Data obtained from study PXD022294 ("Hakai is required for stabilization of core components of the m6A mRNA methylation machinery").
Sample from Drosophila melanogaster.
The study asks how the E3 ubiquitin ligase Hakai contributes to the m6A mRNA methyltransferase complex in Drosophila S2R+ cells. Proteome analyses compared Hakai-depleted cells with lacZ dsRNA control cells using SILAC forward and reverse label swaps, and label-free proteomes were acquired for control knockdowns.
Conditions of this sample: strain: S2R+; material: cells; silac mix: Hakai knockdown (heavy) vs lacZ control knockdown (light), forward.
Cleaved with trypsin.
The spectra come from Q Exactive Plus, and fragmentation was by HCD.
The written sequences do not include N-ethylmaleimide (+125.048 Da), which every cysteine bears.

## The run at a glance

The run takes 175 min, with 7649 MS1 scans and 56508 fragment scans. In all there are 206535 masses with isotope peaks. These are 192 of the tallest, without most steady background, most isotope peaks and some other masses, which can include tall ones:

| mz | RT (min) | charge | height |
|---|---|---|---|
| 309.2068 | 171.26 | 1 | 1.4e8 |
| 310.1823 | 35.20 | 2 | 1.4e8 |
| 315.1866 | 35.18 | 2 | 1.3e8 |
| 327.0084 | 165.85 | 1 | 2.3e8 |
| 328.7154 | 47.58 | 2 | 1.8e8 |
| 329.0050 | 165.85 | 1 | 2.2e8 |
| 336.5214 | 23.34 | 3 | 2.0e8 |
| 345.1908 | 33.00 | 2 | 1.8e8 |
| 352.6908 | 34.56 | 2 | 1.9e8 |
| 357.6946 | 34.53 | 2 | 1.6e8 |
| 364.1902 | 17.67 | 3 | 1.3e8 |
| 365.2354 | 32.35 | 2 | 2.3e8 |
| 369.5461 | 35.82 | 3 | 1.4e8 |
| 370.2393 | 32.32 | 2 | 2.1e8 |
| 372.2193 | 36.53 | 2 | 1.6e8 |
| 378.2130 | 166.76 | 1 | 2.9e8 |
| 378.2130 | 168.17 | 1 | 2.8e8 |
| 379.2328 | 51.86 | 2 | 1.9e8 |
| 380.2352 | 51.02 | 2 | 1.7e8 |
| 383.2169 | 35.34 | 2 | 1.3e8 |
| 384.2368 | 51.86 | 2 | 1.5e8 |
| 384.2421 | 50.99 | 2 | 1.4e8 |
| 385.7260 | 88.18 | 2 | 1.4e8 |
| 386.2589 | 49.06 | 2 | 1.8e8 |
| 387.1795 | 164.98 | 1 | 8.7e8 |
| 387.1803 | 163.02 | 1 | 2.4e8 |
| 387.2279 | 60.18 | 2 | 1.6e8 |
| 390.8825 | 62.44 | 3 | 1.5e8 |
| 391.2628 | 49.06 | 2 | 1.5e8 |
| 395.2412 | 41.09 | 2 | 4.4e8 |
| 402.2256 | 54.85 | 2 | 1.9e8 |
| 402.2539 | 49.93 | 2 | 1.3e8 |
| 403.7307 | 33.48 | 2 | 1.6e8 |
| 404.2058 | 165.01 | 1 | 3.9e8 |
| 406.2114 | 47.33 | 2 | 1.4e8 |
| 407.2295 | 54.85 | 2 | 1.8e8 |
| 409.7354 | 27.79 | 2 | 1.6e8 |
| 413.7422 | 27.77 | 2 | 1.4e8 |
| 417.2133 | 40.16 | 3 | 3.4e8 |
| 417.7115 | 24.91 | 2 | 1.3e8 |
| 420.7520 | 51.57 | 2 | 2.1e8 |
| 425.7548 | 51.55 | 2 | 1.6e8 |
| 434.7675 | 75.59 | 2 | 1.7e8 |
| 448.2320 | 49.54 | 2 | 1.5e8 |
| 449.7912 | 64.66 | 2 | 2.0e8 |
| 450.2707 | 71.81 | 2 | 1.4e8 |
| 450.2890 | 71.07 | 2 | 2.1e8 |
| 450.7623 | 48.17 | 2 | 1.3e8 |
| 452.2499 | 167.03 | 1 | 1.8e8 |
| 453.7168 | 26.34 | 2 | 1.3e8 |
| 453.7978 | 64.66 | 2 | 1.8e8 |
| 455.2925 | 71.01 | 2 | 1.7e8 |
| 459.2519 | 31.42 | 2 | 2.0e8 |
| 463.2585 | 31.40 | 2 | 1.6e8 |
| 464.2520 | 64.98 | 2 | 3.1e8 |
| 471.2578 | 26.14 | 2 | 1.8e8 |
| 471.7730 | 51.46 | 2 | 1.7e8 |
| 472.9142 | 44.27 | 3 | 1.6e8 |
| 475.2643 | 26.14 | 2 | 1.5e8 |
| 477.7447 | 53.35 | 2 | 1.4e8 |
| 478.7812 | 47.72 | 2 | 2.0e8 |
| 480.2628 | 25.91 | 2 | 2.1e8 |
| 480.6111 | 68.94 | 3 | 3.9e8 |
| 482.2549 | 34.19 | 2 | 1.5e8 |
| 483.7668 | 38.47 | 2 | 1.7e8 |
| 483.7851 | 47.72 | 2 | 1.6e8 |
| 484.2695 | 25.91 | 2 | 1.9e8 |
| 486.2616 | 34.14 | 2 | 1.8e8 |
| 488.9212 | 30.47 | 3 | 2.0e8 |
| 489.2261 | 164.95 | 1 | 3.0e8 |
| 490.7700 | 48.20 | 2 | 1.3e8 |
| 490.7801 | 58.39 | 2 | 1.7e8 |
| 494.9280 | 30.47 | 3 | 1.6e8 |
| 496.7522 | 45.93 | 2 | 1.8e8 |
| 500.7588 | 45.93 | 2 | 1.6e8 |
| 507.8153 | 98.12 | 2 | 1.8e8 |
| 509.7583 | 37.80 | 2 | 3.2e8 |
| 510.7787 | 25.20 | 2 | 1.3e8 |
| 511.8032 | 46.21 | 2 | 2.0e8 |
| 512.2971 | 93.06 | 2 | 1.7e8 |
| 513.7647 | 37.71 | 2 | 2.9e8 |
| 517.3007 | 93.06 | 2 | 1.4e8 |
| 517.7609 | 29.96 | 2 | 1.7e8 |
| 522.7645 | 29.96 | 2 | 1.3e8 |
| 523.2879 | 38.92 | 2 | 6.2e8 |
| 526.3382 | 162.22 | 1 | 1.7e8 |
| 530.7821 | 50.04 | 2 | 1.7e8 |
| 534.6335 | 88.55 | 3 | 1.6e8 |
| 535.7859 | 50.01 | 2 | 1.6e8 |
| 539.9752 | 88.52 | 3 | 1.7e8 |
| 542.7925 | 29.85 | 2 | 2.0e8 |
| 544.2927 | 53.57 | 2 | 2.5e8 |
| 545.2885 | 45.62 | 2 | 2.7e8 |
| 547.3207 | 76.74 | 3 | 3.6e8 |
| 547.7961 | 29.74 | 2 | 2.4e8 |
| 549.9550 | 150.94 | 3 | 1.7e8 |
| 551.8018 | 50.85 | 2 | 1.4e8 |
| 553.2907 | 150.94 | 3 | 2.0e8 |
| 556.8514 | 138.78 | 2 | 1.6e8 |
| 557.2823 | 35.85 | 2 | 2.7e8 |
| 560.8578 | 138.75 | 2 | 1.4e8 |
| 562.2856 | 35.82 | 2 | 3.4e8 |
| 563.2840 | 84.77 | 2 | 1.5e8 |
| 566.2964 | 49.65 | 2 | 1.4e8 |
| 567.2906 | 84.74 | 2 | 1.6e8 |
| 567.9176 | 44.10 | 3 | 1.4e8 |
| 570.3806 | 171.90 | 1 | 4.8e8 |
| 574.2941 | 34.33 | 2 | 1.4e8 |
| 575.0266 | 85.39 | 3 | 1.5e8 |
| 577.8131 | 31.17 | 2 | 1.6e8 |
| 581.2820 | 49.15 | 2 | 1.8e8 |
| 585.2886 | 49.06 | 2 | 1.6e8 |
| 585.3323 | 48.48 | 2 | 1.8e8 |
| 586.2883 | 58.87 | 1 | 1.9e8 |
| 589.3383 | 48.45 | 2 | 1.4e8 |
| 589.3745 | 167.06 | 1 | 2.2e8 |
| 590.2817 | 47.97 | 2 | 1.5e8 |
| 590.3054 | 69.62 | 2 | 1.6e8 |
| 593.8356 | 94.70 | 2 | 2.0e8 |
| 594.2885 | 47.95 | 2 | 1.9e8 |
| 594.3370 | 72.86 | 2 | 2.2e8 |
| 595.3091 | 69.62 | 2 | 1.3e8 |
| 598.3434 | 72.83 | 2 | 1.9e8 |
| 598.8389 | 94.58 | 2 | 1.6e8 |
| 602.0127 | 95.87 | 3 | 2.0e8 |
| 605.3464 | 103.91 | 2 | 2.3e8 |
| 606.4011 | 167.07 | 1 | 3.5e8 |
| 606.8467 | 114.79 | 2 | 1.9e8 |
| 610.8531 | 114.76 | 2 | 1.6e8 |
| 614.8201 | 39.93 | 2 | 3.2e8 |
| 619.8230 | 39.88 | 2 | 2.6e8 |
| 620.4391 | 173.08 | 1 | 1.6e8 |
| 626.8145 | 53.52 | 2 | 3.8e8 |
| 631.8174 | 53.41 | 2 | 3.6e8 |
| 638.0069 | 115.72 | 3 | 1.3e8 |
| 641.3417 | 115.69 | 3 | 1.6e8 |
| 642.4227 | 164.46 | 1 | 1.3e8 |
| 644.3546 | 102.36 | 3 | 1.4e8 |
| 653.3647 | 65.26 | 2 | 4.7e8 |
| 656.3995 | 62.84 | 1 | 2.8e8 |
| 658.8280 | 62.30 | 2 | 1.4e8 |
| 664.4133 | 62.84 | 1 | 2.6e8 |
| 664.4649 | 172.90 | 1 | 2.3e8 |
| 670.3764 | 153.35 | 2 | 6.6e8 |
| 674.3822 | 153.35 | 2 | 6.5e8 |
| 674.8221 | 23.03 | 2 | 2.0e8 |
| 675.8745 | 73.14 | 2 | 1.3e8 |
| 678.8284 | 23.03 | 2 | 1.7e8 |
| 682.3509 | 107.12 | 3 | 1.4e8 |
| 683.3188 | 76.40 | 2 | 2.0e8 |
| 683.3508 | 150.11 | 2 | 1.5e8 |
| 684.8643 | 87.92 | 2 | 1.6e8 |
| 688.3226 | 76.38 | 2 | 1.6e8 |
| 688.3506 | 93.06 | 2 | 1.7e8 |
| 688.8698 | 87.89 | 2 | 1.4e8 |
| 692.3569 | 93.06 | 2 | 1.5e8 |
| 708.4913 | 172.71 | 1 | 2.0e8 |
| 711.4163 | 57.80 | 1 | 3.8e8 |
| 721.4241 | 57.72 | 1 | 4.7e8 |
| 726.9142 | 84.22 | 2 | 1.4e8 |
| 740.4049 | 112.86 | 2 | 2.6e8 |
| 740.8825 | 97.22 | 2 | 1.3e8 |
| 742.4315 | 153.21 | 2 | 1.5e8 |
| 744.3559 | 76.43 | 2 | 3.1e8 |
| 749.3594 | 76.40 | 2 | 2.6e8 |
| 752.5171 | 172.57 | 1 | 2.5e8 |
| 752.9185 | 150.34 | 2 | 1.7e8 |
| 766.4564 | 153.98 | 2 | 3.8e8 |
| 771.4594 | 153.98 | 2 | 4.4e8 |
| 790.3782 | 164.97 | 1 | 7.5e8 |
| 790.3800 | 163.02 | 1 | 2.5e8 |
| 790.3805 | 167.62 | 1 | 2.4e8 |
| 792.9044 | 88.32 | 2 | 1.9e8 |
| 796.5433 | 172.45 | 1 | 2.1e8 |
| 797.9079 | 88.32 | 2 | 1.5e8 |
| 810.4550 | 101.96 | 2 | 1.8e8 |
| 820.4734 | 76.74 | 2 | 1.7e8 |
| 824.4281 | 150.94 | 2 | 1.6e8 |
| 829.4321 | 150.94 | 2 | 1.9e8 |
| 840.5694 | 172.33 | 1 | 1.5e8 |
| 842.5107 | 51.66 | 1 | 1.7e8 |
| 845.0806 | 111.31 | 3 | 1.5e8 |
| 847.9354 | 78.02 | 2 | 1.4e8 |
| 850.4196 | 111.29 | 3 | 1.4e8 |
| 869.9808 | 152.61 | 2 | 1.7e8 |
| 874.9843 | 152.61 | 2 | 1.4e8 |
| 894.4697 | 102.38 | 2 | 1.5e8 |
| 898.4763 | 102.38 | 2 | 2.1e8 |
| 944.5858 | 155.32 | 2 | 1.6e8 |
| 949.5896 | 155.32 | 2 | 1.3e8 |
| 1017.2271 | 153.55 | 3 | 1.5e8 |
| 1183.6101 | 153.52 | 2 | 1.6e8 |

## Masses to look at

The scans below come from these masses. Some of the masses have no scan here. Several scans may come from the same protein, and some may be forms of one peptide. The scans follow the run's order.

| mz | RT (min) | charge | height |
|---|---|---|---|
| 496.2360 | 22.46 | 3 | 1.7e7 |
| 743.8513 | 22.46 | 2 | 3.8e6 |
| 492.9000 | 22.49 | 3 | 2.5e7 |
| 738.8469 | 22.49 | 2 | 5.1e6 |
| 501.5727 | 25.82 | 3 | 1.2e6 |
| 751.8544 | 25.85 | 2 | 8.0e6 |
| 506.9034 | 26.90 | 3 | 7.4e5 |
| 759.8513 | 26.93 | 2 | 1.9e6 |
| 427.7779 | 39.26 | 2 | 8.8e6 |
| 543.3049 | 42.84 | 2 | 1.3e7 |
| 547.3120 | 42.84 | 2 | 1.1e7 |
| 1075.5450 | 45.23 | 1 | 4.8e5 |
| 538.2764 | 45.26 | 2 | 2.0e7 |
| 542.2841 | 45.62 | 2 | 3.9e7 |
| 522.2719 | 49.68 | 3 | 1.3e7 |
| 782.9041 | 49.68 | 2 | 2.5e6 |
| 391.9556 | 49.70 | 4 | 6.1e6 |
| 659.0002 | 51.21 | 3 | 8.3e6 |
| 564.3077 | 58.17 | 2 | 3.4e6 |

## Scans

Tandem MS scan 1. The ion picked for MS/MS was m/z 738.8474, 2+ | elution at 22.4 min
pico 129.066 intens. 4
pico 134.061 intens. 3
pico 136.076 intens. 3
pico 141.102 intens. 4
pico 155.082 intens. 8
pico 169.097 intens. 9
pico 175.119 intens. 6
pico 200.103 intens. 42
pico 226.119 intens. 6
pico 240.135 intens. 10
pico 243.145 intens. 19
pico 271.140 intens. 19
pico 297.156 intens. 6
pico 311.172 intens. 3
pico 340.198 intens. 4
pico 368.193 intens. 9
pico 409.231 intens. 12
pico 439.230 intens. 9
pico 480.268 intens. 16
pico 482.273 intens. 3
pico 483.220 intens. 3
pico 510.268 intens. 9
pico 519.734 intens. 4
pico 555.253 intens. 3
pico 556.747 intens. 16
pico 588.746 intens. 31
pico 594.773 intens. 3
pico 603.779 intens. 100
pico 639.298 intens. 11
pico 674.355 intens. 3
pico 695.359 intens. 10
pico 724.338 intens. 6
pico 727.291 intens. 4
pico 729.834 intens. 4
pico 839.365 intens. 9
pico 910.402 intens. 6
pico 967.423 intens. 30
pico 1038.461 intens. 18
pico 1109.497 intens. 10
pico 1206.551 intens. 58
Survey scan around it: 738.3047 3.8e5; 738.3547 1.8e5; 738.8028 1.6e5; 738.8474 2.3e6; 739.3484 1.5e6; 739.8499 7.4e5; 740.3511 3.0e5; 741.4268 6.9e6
Ion assignments: 175.119 y1, 409.231 y3, 480.268 y4, 724.338 y6, 839.365 y7, 910.402 y8, 967.423 y9, 1038.461 y10, 519.734 y10 2+, 1109.497 y11, 555.253 y11 2+, 1206.551 y12, 603.779 y12 2+, 639.298 y13 2+, 129.066 b2, 200.103 b3, 271.140 b4, 368.193 b5, 439.230 b6, 510.268 b7, 594.773 y12-H2O 2+, 243.145 a4, 340.198 a5, 482.273 a7, 729.834 p-H2O 2+, 141.102 internal-AP-CO, 169.097 internal-AP, 240.135 internal-AAP, 297.156 internal-GAAP, 311.172 internal-AAPA, 483.220 internal-PAAGAD
Assignment: AGAAPAAGADEDAPHR (confident, 99%)

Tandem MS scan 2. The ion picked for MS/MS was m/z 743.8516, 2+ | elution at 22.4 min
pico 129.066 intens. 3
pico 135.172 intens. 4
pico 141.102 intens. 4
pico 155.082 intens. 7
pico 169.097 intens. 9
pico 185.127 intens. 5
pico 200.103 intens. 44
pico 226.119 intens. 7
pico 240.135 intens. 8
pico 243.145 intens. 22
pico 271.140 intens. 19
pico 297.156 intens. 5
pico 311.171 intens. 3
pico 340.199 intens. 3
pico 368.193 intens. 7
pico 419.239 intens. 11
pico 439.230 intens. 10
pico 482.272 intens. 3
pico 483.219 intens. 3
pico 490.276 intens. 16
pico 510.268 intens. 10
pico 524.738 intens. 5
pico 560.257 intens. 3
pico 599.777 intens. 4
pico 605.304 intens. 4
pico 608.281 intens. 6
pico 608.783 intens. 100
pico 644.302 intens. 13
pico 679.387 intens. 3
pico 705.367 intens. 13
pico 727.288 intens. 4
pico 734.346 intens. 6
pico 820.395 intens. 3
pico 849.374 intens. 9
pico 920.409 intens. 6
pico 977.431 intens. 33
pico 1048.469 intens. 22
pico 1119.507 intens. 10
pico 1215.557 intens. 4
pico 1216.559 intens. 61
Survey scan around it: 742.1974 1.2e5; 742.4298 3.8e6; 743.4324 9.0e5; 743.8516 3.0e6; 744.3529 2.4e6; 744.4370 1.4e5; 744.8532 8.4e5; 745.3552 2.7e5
Against scan 1, the neutral mass is about 10.01 Da heavier. Shared peaks include that scan's b2, b3, b4, b5, b6 and b7. Moved by the same mass: that scan's y1 to 185.127, y3 to 419.239, y4 to 490.276, y6 to 734.346, y7 to 849.374.
Ion assignments: 185.127 y1, 419.239 y3, 490.276 y4, 605.304 y5, 734.346 y6, 849.374 y7, 920.409 y8, 977.431 y9, 1048.469 y10, 524.738 y10 2+, 1119.507 y11, 560.257 y11 2+, 1216.559 y12, 608.783 y12 2+, 644.302 y13 2+, 129.066 b2, 200.103 b3, 271.140 b4, 368.193 b5, 439.230 b6, 510.268 b7, 599.777 y12-H2O 2+, 243.145 a4, 340.199 a5, 482.272 a7, 141.102 internal-AP-CO, 169.097 internal-AP, 240.135 internal-AAP, 297.156 internal-GAAP, 311.171 internal-AAPA, 483.219 internal-PAAGAD
Assignment: AGAAPAAGADEDAPHR(+10.01) (confident, 99%)

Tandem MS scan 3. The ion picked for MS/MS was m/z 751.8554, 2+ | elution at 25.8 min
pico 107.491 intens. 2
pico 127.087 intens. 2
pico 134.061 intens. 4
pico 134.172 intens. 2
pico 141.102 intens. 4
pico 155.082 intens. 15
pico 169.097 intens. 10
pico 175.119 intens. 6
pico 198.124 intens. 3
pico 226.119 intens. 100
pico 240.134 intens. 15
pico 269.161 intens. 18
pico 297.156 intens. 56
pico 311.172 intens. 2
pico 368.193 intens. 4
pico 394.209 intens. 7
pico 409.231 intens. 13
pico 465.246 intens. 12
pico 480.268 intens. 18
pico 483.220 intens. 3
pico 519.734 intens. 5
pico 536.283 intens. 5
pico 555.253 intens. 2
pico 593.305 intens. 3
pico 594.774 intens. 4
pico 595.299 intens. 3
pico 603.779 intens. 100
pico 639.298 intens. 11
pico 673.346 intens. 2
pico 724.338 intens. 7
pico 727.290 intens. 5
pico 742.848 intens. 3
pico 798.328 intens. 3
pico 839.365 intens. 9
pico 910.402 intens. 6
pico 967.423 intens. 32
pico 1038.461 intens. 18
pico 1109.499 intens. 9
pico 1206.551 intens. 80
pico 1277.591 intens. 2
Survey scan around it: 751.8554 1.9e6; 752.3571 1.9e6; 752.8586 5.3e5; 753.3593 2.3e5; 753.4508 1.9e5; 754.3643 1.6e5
Against scan 1, the neutral mass is about 26.02 Da heavier. The peaks in common include that scan's y9, y10, y10 2+, y11, y11 2+, y12, y12 2+ and y13 2+. Moved by the same mass: that scan's b2 to 155.082, b3 to 226.119, b4 to 297.156, b5 to 394.209, b6 to 465.246.
Ion assignments: 175.119 y1, 409.231 y3, 480.268 y4, 595.299 y5, 724.338 y6, 839.365 y7, 910.402 y8, 967.423 y9, 1038.461 y10, 519.734 y10 2+, 1109.499 y11, 555.253 y11 2+, 1206.551 y12, 603.779 y12 2+, 1277.591 y13, 639.298 y13 2+, 155.082 b2, 226.119 b3, 297.156 b4, 394.209 b5, 465.246 b6, 536.283 b7, 593.305 b8, 594.774 y12-H2O 2+, 127.087 a2, 198.124 a3, 269.161 a4, 742.848 p-H2O 2+, 141.102 internal-AP-CO, 169.097 internal-AP, 240.134 internal-AAP, 311.172 internal-AAPA, 368.193 internal-PAAGA, 483.220 internal-PAAGAD
Assignment: (+26.02)-AGAAPAAGADEDAPHR (probable, 90%)

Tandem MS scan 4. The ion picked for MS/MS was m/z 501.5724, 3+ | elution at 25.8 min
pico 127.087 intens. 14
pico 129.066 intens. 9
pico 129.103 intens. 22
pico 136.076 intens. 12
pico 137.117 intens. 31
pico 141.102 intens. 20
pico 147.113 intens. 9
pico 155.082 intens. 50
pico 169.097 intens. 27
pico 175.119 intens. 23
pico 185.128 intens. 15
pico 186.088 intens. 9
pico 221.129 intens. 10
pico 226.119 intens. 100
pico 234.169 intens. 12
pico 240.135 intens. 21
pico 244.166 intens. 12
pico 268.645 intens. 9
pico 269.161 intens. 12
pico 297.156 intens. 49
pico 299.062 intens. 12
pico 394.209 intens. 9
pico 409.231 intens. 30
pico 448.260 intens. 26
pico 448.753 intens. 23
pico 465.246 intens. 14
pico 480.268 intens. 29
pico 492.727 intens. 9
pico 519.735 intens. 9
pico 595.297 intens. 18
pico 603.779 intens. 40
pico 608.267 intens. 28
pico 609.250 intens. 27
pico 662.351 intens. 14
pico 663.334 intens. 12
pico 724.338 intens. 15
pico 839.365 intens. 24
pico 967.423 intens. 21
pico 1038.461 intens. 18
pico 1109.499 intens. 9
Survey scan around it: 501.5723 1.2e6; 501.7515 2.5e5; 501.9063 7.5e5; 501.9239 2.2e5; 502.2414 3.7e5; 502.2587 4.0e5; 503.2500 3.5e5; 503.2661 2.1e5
Same neutral mass as scan 3, in a different charge state and at about the same time. Shared peaks include that scan's y5, y6, y7, y9, y10, y10 2+, y11 and y12 2+.
Ion assignments: 175.119 y1, 409.231 y3, 480.268 y4, 595.297 y5, 724.338 y6, 839.365 y7, 967.423 y9, 1038.461 y10, 519.735 y10 2+, 1109.499 y11, 603.779 y12 2+, 155.082 b2, 226.119 b3, 297.156 b4, 394.209 b5, 465.246 b6, 127.087 a2, 269.161 a4, 129.066 internal-GA, 141.102 internal-AP-CO, 169.097 internal-AP, 240.135 internal-AAP
Assignment: (+26.02)-AGAAPAAGADEDAPHR (probable, 90%)

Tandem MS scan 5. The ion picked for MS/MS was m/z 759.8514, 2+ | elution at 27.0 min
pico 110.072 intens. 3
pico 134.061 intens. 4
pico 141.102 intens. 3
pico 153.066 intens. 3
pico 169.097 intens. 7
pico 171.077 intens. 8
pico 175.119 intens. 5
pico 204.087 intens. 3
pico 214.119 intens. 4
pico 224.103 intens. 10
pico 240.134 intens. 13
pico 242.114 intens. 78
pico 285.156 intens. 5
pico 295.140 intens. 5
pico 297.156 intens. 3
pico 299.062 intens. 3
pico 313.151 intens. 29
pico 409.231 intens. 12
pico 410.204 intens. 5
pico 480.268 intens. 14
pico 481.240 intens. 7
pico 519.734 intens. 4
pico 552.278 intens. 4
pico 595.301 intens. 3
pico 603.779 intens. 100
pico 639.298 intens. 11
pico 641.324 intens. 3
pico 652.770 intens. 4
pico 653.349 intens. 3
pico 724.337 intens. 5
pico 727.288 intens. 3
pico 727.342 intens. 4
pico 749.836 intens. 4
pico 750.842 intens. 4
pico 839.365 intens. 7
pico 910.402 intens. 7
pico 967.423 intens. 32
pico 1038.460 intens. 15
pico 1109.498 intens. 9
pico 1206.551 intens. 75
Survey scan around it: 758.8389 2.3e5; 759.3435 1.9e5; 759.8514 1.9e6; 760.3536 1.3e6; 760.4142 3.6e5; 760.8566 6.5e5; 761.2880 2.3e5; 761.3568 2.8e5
Relative to scan 1, this peptide measures about 42.01 Da heavier. Recurring here: scan 1's y8, y9, y10, y10 2+, y11, y12, y12 2+ and y13 2+. Shifted by that mass: that scan's b2 to 171.077, b3 to 242.114, b4 to 313.151, b5 to 410.204, b6 to 481.240.
Ion assignments: 175.119 y1, 409.231 y3, 480.268 y4, 595.301 y5, 724.337 y6, 839.365 y7, 910.402 y8, 967.423 y9, 1038.460 y10, 519.734 y10 2+, 1109.498 y11, 1206.551 y12, 603.779 y12 2+, 639.298 y13 2+, 171.077 b2, 242.114 b3, 313.151 b4, 410.204 b5, 481.240 b6, 552.278 b7, 153.066 b2-H2O, 224.103 b3-H2O, 295.140 b4-H2O, 214.119 a3, 285.156 a4, 750.842 p-H2O 2+, 141.102 internal-AP-CO, 169.097 internal-AP, 240.134 internal-AAP, 297.156 internal-GAAP, 110.072 H immonium
Assignment: (+42.01)-AGAAPAAGADEDAPHR (probable, 85%)

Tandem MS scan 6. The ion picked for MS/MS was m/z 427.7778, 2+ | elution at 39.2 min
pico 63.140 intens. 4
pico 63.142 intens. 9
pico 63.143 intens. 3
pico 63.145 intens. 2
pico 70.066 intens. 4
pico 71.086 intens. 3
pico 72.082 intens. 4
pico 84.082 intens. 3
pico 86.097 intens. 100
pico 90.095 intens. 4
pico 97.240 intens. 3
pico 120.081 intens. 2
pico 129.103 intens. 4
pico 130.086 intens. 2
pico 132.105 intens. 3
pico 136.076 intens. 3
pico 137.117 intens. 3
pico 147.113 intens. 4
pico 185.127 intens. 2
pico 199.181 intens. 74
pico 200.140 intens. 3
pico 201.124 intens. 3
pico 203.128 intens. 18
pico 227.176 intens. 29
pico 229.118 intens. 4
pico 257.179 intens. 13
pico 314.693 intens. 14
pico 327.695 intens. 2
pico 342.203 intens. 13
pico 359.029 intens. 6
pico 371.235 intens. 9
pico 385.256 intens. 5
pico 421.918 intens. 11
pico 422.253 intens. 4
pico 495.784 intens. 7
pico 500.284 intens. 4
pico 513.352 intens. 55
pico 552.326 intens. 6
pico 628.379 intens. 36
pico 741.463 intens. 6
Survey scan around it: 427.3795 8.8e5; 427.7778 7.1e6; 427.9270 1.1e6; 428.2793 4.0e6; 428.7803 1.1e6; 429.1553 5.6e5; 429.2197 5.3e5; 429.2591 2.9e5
Ion assignments: 147.113 y1, 513.352 y4, 257.179 y4 2+, 628.379 y5, 314.693 y5 2+, 741.463 y6, 371.235 y6 2+, 227.176 b2, 342.203 b3, 129.103 y1-H2O, 130.086 y1-NH3, 199.181 a2, 201.124 internal-LD-CO, 229.118 internal-LD, 70.066 P immonium, 84.082 K-NH3 immonium, 86.097 L/I immonium
Assignment: LLDPIRK (probable, 90%)

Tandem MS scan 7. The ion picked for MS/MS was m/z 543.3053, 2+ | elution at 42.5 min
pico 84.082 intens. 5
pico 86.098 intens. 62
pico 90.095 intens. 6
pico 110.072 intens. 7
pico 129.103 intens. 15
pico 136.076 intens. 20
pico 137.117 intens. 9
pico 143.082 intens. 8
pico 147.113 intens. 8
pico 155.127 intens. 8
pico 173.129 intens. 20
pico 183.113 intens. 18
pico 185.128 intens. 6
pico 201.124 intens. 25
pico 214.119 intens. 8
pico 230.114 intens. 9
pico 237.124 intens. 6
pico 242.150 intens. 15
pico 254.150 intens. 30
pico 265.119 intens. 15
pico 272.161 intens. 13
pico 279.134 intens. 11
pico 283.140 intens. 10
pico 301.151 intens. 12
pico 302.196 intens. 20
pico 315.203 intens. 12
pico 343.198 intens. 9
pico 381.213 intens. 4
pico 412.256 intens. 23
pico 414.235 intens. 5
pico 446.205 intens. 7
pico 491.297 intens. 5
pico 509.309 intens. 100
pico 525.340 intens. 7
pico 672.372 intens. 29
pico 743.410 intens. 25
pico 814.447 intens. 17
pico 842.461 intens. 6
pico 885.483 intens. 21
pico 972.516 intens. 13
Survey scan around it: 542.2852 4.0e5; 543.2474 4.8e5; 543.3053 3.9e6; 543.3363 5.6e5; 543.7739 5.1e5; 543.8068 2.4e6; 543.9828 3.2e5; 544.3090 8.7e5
Ion assignments: 147.113 y1, 315.203 y3, 412.256 y4, 509.309 y5, 672.372 y6, 743.410 y7, 814.447 y8, 885.483 y9, 972.516 y10, 201.124 b2, 272.161 b3, 343.198 b4, 414.235 b5, 129.103 y1-H2O, 183.113 b2-H2O, 254.150 b3-H2O, 173.129 a2, 143.082 internal-AA, 214.119 internal-AAA, 230.114 internal-SAA, 301.151 internal-SAAA, 84.082 K-NH3 immonium, 86.098 L/I immonium, 136.076 Y immonium
Assignment: LSAAAYPPPAK (confident, 99%)

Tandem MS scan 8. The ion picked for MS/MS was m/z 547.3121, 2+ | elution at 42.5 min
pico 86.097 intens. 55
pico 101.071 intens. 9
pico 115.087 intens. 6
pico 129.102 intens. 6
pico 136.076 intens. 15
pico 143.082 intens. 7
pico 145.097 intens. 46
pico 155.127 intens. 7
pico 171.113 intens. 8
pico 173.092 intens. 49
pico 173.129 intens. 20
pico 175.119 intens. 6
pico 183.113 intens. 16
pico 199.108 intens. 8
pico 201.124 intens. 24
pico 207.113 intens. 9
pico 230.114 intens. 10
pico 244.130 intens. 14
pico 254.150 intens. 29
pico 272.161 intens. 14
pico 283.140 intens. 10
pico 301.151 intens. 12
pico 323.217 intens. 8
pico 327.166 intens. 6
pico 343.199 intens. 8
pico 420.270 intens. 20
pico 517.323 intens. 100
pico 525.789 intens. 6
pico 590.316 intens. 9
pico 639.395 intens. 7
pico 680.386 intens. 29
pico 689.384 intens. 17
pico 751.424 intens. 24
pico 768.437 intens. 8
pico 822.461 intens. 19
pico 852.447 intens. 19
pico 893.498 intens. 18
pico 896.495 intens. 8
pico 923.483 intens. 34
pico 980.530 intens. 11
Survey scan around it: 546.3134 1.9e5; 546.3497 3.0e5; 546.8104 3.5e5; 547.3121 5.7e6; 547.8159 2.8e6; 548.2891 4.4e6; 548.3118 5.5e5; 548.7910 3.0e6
Against scan 7, this peptide measures about 8.01 Da heavier. Shared peaks include that scan's b2, b3 and b4. Moved by the same mass: that scan's y1 to 155.127, y3 to 323.217, y4 to 420.270, y5 to 517.323, y6 to 680.386.
Ion assignments: 155.127 y1, 323.217 y3, 420.270 y4, 517.323 y5, 680.386 y6, 751.424 y7, 822.461 y8, 893.498 y9, 980.530 y10, 201.124 b2, 272.161 b3, 343.199 b4, 183.113 b2-H2O, 254.150 b3-H2O, 173.129 a2, 115.087 internal-AA-CO, 143.082 internal-AA, 230.114 internal-SAA, 301.151 internal-SAAA, 86.097 L/I immonium, 136.076 Y immonium
Assignment: LSAAAYPPPAK(+8.01) (confident, 99%)

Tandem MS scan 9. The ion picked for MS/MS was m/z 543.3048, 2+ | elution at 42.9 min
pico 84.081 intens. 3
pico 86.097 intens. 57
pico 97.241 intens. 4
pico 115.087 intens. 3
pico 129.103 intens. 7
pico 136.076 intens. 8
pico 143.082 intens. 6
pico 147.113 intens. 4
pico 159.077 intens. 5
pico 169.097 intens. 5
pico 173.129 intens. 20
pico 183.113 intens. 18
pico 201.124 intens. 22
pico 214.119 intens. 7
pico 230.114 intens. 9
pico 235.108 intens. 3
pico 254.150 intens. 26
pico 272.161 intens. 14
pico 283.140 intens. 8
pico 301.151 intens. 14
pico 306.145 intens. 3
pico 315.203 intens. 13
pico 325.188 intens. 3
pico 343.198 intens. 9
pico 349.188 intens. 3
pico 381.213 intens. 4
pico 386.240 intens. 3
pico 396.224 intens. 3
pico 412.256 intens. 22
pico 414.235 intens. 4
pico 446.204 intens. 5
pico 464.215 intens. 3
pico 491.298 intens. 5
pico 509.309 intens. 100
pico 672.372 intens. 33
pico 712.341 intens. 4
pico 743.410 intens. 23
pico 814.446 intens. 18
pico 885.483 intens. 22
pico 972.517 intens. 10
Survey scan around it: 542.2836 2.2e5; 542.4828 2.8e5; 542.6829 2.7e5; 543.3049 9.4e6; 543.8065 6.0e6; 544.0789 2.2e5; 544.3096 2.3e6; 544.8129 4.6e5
The same precursor as scan 7 and at about the same time. The peaks in common include that scan's y3, y4, y5, y6, y7, y8, y9 and y10.
Ion assignments: 147.113 y1, 315.203 y3, 412.256 y4, 509.309 y5, 672.372 y6, 743.410 y7, 814.446 y8, 885.483 y9, 972.517 y10, 201.124 b2, 272.161 b3, 343.198 b4, 414.235 b5, 129.103 y1-H2O, 183.113 b2-H2O, 254.150 b3-H2O, 325.188 b4-H2O, 396.224 b5-H2O, 173.129 a2, 386.240 a5, 115.087 internal-AA-CO, 143.082 internal-AA, 159.077 internal-SA, 169.097 internal-PA, 214.119 internal-AAA, 230.114 internal-SAA, 235.108 internal-AY, 301.151 internal-SAAA, 306.145 internal-AAY, 84.081 K-NH3 immonium, 86.097 L/I immonium, 136.076 Y immonium
Assignment: LSAAAYPPPAK (confident, 99%)

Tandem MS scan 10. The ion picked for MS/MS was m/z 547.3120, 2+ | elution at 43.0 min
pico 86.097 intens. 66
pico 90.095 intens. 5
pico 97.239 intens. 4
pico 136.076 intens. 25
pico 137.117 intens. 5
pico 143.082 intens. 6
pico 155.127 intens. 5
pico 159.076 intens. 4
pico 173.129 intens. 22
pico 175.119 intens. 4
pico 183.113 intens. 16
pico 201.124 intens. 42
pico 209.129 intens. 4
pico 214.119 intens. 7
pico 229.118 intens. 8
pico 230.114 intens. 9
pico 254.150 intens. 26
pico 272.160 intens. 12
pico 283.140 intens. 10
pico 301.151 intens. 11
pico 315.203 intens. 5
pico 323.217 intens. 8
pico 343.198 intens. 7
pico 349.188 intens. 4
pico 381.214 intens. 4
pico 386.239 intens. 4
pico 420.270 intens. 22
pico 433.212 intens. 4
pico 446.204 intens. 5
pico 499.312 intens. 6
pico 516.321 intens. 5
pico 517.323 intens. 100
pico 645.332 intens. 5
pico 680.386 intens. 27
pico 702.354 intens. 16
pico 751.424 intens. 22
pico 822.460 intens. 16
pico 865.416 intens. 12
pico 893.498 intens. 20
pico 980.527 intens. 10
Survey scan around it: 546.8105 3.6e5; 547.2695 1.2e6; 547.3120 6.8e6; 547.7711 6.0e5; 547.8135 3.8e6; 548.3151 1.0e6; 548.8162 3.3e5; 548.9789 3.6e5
The same precursor as scan 8 and at about the same time. The peaks in common include scan 8's y3, y4, y5, y6, y7, y8, y9 and y10.
Ion assignments: 155.127 y1, 323.217 y3, 420.270 y4, 517.323 y5, 680.386 y6, 751.424 y7, 822.460 y8, 893.498 y9, 980.527 y10, 201.124 b2, 272.160 b3, 343.198 b4, 137.117 y1-H2O, 183.113 b2-H2O, 254.150 b3-H2O, 173.129 a2, 315.203 a4, 143.082 internal-AA, 159.076 internal-SA, 214.119 internal-AAA, 230.114 internal-SAA, 301.151 internal-SAAA, 86.097 L/I immonium, 136.076 Y immonium
Assignment: LSAAAYPPPAK(+8.01) (confident, 99%)

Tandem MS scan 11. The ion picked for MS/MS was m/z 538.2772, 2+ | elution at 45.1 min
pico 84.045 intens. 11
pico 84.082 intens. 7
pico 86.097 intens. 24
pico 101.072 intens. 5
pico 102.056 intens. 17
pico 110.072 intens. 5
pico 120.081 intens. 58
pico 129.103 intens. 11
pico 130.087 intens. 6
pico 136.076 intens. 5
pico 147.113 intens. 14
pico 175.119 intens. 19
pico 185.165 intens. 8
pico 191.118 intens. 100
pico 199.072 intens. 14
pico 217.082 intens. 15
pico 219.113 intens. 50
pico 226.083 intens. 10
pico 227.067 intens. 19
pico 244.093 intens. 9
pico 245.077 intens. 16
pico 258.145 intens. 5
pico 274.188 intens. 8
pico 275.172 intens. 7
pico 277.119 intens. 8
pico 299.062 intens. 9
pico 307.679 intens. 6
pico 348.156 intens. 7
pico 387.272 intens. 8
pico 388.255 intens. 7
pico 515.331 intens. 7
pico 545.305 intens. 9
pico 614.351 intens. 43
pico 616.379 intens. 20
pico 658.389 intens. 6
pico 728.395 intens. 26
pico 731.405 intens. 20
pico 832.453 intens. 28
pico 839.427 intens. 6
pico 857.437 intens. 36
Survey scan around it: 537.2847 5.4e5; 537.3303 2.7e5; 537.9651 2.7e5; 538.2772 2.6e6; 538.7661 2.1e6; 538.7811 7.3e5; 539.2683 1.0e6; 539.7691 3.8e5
Ion assignments: 147.113 y1, 275.172 y2, 388.255 y3, 614.351 y5, 307.679 y5 2+, 728.395 y6, 857.437 y7, 219.113 b2, 348.156 b3, 129.103 y1-H2O, 130.087 y1-NH3, 258.145 y2-NH3, 839.427 y7-H2O, 191.118 a2, 226.083 internal-EN-H2O, 244.093 internal-EN, 277.119 internal-FE, 84.045 E-H2O immonium, 84.082 K-NH3 immonium, 86.097 L/I immonium, 101.072 Q immonium, 102.056 E immonium, 120.081 F immonium
Assignment: AFENPELQK (confident, 99%)

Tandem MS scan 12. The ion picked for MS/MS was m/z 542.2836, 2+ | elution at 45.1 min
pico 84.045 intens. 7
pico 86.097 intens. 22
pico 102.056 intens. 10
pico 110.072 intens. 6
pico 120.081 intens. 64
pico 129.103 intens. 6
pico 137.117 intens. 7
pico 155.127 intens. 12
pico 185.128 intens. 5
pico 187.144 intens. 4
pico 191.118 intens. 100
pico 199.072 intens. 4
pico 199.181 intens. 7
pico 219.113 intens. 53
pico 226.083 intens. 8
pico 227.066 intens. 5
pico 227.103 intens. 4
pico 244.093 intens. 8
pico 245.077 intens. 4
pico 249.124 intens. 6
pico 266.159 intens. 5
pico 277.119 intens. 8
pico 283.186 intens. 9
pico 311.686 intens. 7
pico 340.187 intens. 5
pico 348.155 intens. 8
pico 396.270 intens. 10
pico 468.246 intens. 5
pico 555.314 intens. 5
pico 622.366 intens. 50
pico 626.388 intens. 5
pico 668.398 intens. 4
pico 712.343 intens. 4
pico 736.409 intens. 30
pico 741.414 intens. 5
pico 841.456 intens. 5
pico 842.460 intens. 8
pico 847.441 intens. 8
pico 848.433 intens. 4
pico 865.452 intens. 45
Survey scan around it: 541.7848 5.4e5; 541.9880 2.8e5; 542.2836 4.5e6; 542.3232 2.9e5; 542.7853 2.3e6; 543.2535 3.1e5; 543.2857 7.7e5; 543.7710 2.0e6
Against scan 11, this peptide measures about 8.01 Da heavier. Shared peaks include scan 11's b2 and b3. Moved by the same mass, divided by the ion's charge: scan 11's y1 to 155.127, y2 to 283.186, y3 to 396.270, y5 to 622.366, y5 2+ to 311.686.
Ion assignments: 155.127 y1, 283.186 y2, 396.270 y3, 622.366 y5, 311.686 y5 2+, 736.409 y6, 865.452 y7, 219.113 b2, 348.155 b3, 137.117 y1-H2O, 266.159 y2-NH3, 847.441 y7-H2O, 848.433 y7-NH3, 191.118 a2, 226.083 internal-EN-H2O, 227.103 internal-PE, 244.093 internal-EN, 249.124 internal-FE-CO, 277.119 internal-FE, 340.187 internal-PEL, 468.246 internal-PELQ, 84.045 E-H2O immonium, 86.097 L/I immonium, 102.056 E immonium, 120.081 F immonium
Assignment: AFENPELQK(+8.01) (confident, 99%)

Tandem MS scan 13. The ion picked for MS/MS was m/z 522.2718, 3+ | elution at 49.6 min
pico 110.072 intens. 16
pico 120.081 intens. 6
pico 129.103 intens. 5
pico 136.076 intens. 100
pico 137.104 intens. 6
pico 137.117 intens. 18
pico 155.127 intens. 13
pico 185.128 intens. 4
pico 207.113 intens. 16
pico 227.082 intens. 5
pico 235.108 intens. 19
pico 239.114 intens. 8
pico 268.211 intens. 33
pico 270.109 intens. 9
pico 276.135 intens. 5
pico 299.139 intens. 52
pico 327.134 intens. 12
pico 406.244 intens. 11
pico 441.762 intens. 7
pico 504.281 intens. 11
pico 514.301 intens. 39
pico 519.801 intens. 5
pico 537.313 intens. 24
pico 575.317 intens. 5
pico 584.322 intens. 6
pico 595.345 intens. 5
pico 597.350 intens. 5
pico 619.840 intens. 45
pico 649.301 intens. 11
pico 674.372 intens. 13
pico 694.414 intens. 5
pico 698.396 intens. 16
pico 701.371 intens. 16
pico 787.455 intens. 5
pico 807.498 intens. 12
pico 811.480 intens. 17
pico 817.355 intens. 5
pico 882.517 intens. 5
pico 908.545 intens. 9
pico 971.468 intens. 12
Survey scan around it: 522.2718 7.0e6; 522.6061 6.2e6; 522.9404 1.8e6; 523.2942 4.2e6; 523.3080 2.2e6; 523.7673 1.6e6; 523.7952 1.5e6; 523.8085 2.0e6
Ion assignments: 155.127 y1, 268.211 y2, 537.313 y5, 674.372 y6, 787.455 y7, 519.801 y9 2+, 584.322 y10 2+, 619.840 y11 2+, 701.371 y12 2+, 327.134 b2, 649.301 b11 2+, 137.117 y1-H2O, 575.317 y10-H2O 2+, 299.139 a2, 207.113 internal-YA-CO, 235.108 internal-YA, 270.109 internal-PGD, 110.072 H immonium, 136.076 Y immonium
Assignment: YYAEDK(+8.01)LHPGDLK(+8.01) (confident, 99%)

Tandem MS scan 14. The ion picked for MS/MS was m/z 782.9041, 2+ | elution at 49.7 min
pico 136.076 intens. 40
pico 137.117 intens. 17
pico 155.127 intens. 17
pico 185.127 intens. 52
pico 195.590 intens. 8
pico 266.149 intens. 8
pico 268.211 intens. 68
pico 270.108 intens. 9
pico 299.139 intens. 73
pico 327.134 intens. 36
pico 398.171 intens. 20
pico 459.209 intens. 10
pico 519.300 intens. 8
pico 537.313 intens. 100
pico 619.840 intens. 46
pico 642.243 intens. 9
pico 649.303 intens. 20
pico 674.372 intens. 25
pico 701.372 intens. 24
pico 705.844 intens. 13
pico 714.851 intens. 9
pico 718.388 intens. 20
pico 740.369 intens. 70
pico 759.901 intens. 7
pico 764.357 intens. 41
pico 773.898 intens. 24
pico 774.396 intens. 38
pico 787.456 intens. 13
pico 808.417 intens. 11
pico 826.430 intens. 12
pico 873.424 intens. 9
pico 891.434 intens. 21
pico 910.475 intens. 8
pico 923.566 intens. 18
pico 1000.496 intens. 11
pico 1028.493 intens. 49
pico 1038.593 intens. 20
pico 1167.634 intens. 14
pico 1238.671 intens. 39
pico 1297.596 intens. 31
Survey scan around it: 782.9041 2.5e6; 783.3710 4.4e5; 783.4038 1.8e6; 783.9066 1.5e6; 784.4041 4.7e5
The same neutral mass as scan 13, in a different charge state and at about the same time. Shared peaks include scan 13's b11 2+, y1, y2, y5, y6, y7, y11 2+ and y12 2+.
Ion assignments: 155.127 y1, 268.211 y2, 537.313 y5, 674.372 y6, 787.456 y7, 923.566 y8, 1038.593 y9, 1167.634 y10, 1238.671 y11, 619.840 y11 2+, 701.372 y12 2+, 327.134 b2, 398.171 b3, 642.243 b5, 891.434 b7, 1028.493 b8, 1297.596 b11, 649.303 b11 2+, 705.844 b12 2+, 137.117 y1-H2O, 519.300 y5-H2O, 873.424 b7-H2O, 299.139 a2, 1000.496 a8, 773.898 p-H2O 2+, 774.396 p-NH3 2+, 270.108 internal-PGD, 136.076 Y immonium
Assignment: YYAEDK(+8.01)LHPGDLK(+8.01) (confident, 99%)

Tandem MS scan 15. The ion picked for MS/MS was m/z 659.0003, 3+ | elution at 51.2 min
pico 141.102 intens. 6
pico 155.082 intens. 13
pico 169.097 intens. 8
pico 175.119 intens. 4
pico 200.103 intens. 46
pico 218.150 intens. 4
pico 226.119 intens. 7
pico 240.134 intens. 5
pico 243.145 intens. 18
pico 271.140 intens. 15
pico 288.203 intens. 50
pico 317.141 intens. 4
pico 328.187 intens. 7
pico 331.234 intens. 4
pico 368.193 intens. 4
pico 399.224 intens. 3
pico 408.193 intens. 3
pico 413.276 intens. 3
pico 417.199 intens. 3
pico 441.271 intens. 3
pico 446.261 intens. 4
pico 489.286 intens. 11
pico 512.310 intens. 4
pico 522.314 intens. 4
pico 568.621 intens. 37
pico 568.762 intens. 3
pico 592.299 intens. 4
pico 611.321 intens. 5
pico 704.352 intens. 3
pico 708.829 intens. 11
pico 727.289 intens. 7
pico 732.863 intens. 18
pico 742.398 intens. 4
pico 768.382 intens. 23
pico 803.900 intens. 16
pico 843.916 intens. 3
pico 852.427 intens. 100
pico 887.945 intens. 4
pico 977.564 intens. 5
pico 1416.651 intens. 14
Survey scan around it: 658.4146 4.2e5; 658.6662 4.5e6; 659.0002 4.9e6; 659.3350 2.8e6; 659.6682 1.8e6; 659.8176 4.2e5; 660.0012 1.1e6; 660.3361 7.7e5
Ion assignments: 175.119 y1, 288.203 y2, 977.564 y8, 489.286 y8 2+, 611.321 y10 2+, 704.352 y12 2+, 732.863 y13 2+, 768.382 y14 2+, 803.900 y15 2+, 852.427 y16 2+, 887.945 y17 2+, 592.299 y17 3+, 200.103 b3, 271.140 b4, 368.193 b5, 843.916 y16-NH3 2+, 243.145 a4, 141.102 internal-AP-CO, 169.097 internal-AP, 240.134 internal-AAP
Assignment: AGAAPAAGADEDAPHRLDIR via the M+1 peak (confident, 99%)

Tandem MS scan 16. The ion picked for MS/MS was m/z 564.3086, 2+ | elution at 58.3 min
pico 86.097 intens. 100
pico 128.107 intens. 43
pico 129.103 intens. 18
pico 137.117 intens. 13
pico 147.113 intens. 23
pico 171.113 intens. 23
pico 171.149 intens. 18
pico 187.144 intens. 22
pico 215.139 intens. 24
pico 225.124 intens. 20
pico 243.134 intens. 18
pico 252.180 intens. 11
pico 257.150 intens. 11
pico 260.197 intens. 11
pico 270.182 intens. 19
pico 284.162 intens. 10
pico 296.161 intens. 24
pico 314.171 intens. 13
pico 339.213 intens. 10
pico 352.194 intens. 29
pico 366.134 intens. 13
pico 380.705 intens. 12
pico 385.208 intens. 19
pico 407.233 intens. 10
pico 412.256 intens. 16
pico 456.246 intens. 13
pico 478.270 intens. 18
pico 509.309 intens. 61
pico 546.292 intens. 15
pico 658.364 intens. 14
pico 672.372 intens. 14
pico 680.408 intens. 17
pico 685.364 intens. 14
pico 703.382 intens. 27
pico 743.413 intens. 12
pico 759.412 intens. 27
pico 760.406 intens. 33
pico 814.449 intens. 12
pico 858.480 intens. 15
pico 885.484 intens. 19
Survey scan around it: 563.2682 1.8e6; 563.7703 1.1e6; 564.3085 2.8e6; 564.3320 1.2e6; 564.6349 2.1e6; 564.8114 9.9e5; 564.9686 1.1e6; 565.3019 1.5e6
Compared with scan 7, the neutral mass is about 42.01 Da heavier. Recurring here: scan 7's y1, y4, y5, y6, y7, y8 and y9. Moved by the same mass: scan 7's b2 to 243.134, b3 to 314.171, b4 to 385.208, b5 to 456.246.
Ion assignments: 147.113 y1, 412.256 y4, 509.309 y5, 672.372 y6, 743.413 y7, 814.449 y8, 885.484 y9, 243.134 b2, 314.171 b3, 385.208 b4, 456.246 b5, 129.103 y1-H2O, 225.124 b2-H2O, 296.161 b3-H2O, 128.107 a1, 215.139 a2, 86.097 L/I immonium
Assignment: (+42.01)-LSAAAYPPPAK (probable, 90%)

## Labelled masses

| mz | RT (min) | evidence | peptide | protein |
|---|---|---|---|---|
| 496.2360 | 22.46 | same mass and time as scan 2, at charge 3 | AGAAPAAGADEDAPHR(+10.01) | TyrRS |
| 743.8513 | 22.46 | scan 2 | AGAAPAAGADEDAPHR(+10.01) | TyrRS |
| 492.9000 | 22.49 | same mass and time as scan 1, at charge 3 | AGAAPAAGADEDAPHR | TyrRS |
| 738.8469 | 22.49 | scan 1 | AGAAPAAGADEDAPHR | TyrRS |
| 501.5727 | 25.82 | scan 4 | (+26.02)-AGAAPAAGADEDAPHR | TyrRS |
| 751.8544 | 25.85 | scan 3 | (+26.02)-AGAAPAAGADEDAPHR | TyrRS |
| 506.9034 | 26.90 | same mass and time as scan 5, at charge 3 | (+42.01)-AGAAPAAGADEDAPHR | TyrRS |
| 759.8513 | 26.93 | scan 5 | (+42.01)-AGAAPAAGADEDAPHR | TyrRS |
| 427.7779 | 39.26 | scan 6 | LLDPIRK | TyrRS |
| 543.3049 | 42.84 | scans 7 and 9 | LSAAAYPPPAK | TyrRS |
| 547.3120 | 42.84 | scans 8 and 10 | LSAAAYPPPAK(+8.01) | TyrRS |
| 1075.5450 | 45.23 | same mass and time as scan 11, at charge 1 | AFENPELQK | TyrRS |
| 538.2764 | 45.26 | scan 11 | AFENPELQK | TyrRS |
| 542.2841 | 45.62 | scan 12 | AFENPELQK(+8.01) | TyrRS |
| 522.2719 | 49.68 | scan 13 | YYAEDK(+8.01)LHPGDLK(+8.01) | TyrRS |
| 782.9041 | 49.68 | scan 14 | YYAEDK(+8.01)LHPGDLK(+8.01) | TyrRS |
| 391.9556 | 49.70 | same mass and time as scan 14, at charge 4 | YYAEDK(+8.01)LHPGDLK(+8.01) | TyrRS |
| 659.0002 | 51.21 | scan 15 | AGAAPAAGADEDAPHRLDIR via the M+1 peak | TyrRS |
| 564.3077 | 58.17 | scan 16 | (+42.01)-LSAAAYPPPAK | TyrRS |

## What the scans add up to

- Scans 1, 2, 3, 4, 5, 6, 7, 8, 9, 10, 11, 12, 13, 14, 15 and 16: 6 peptides of Tyrosine--tRNA ligase (TyrRS, Q9VV60). These scans cover residues 300-312, 322-348 and 351-370 of its 525 residues.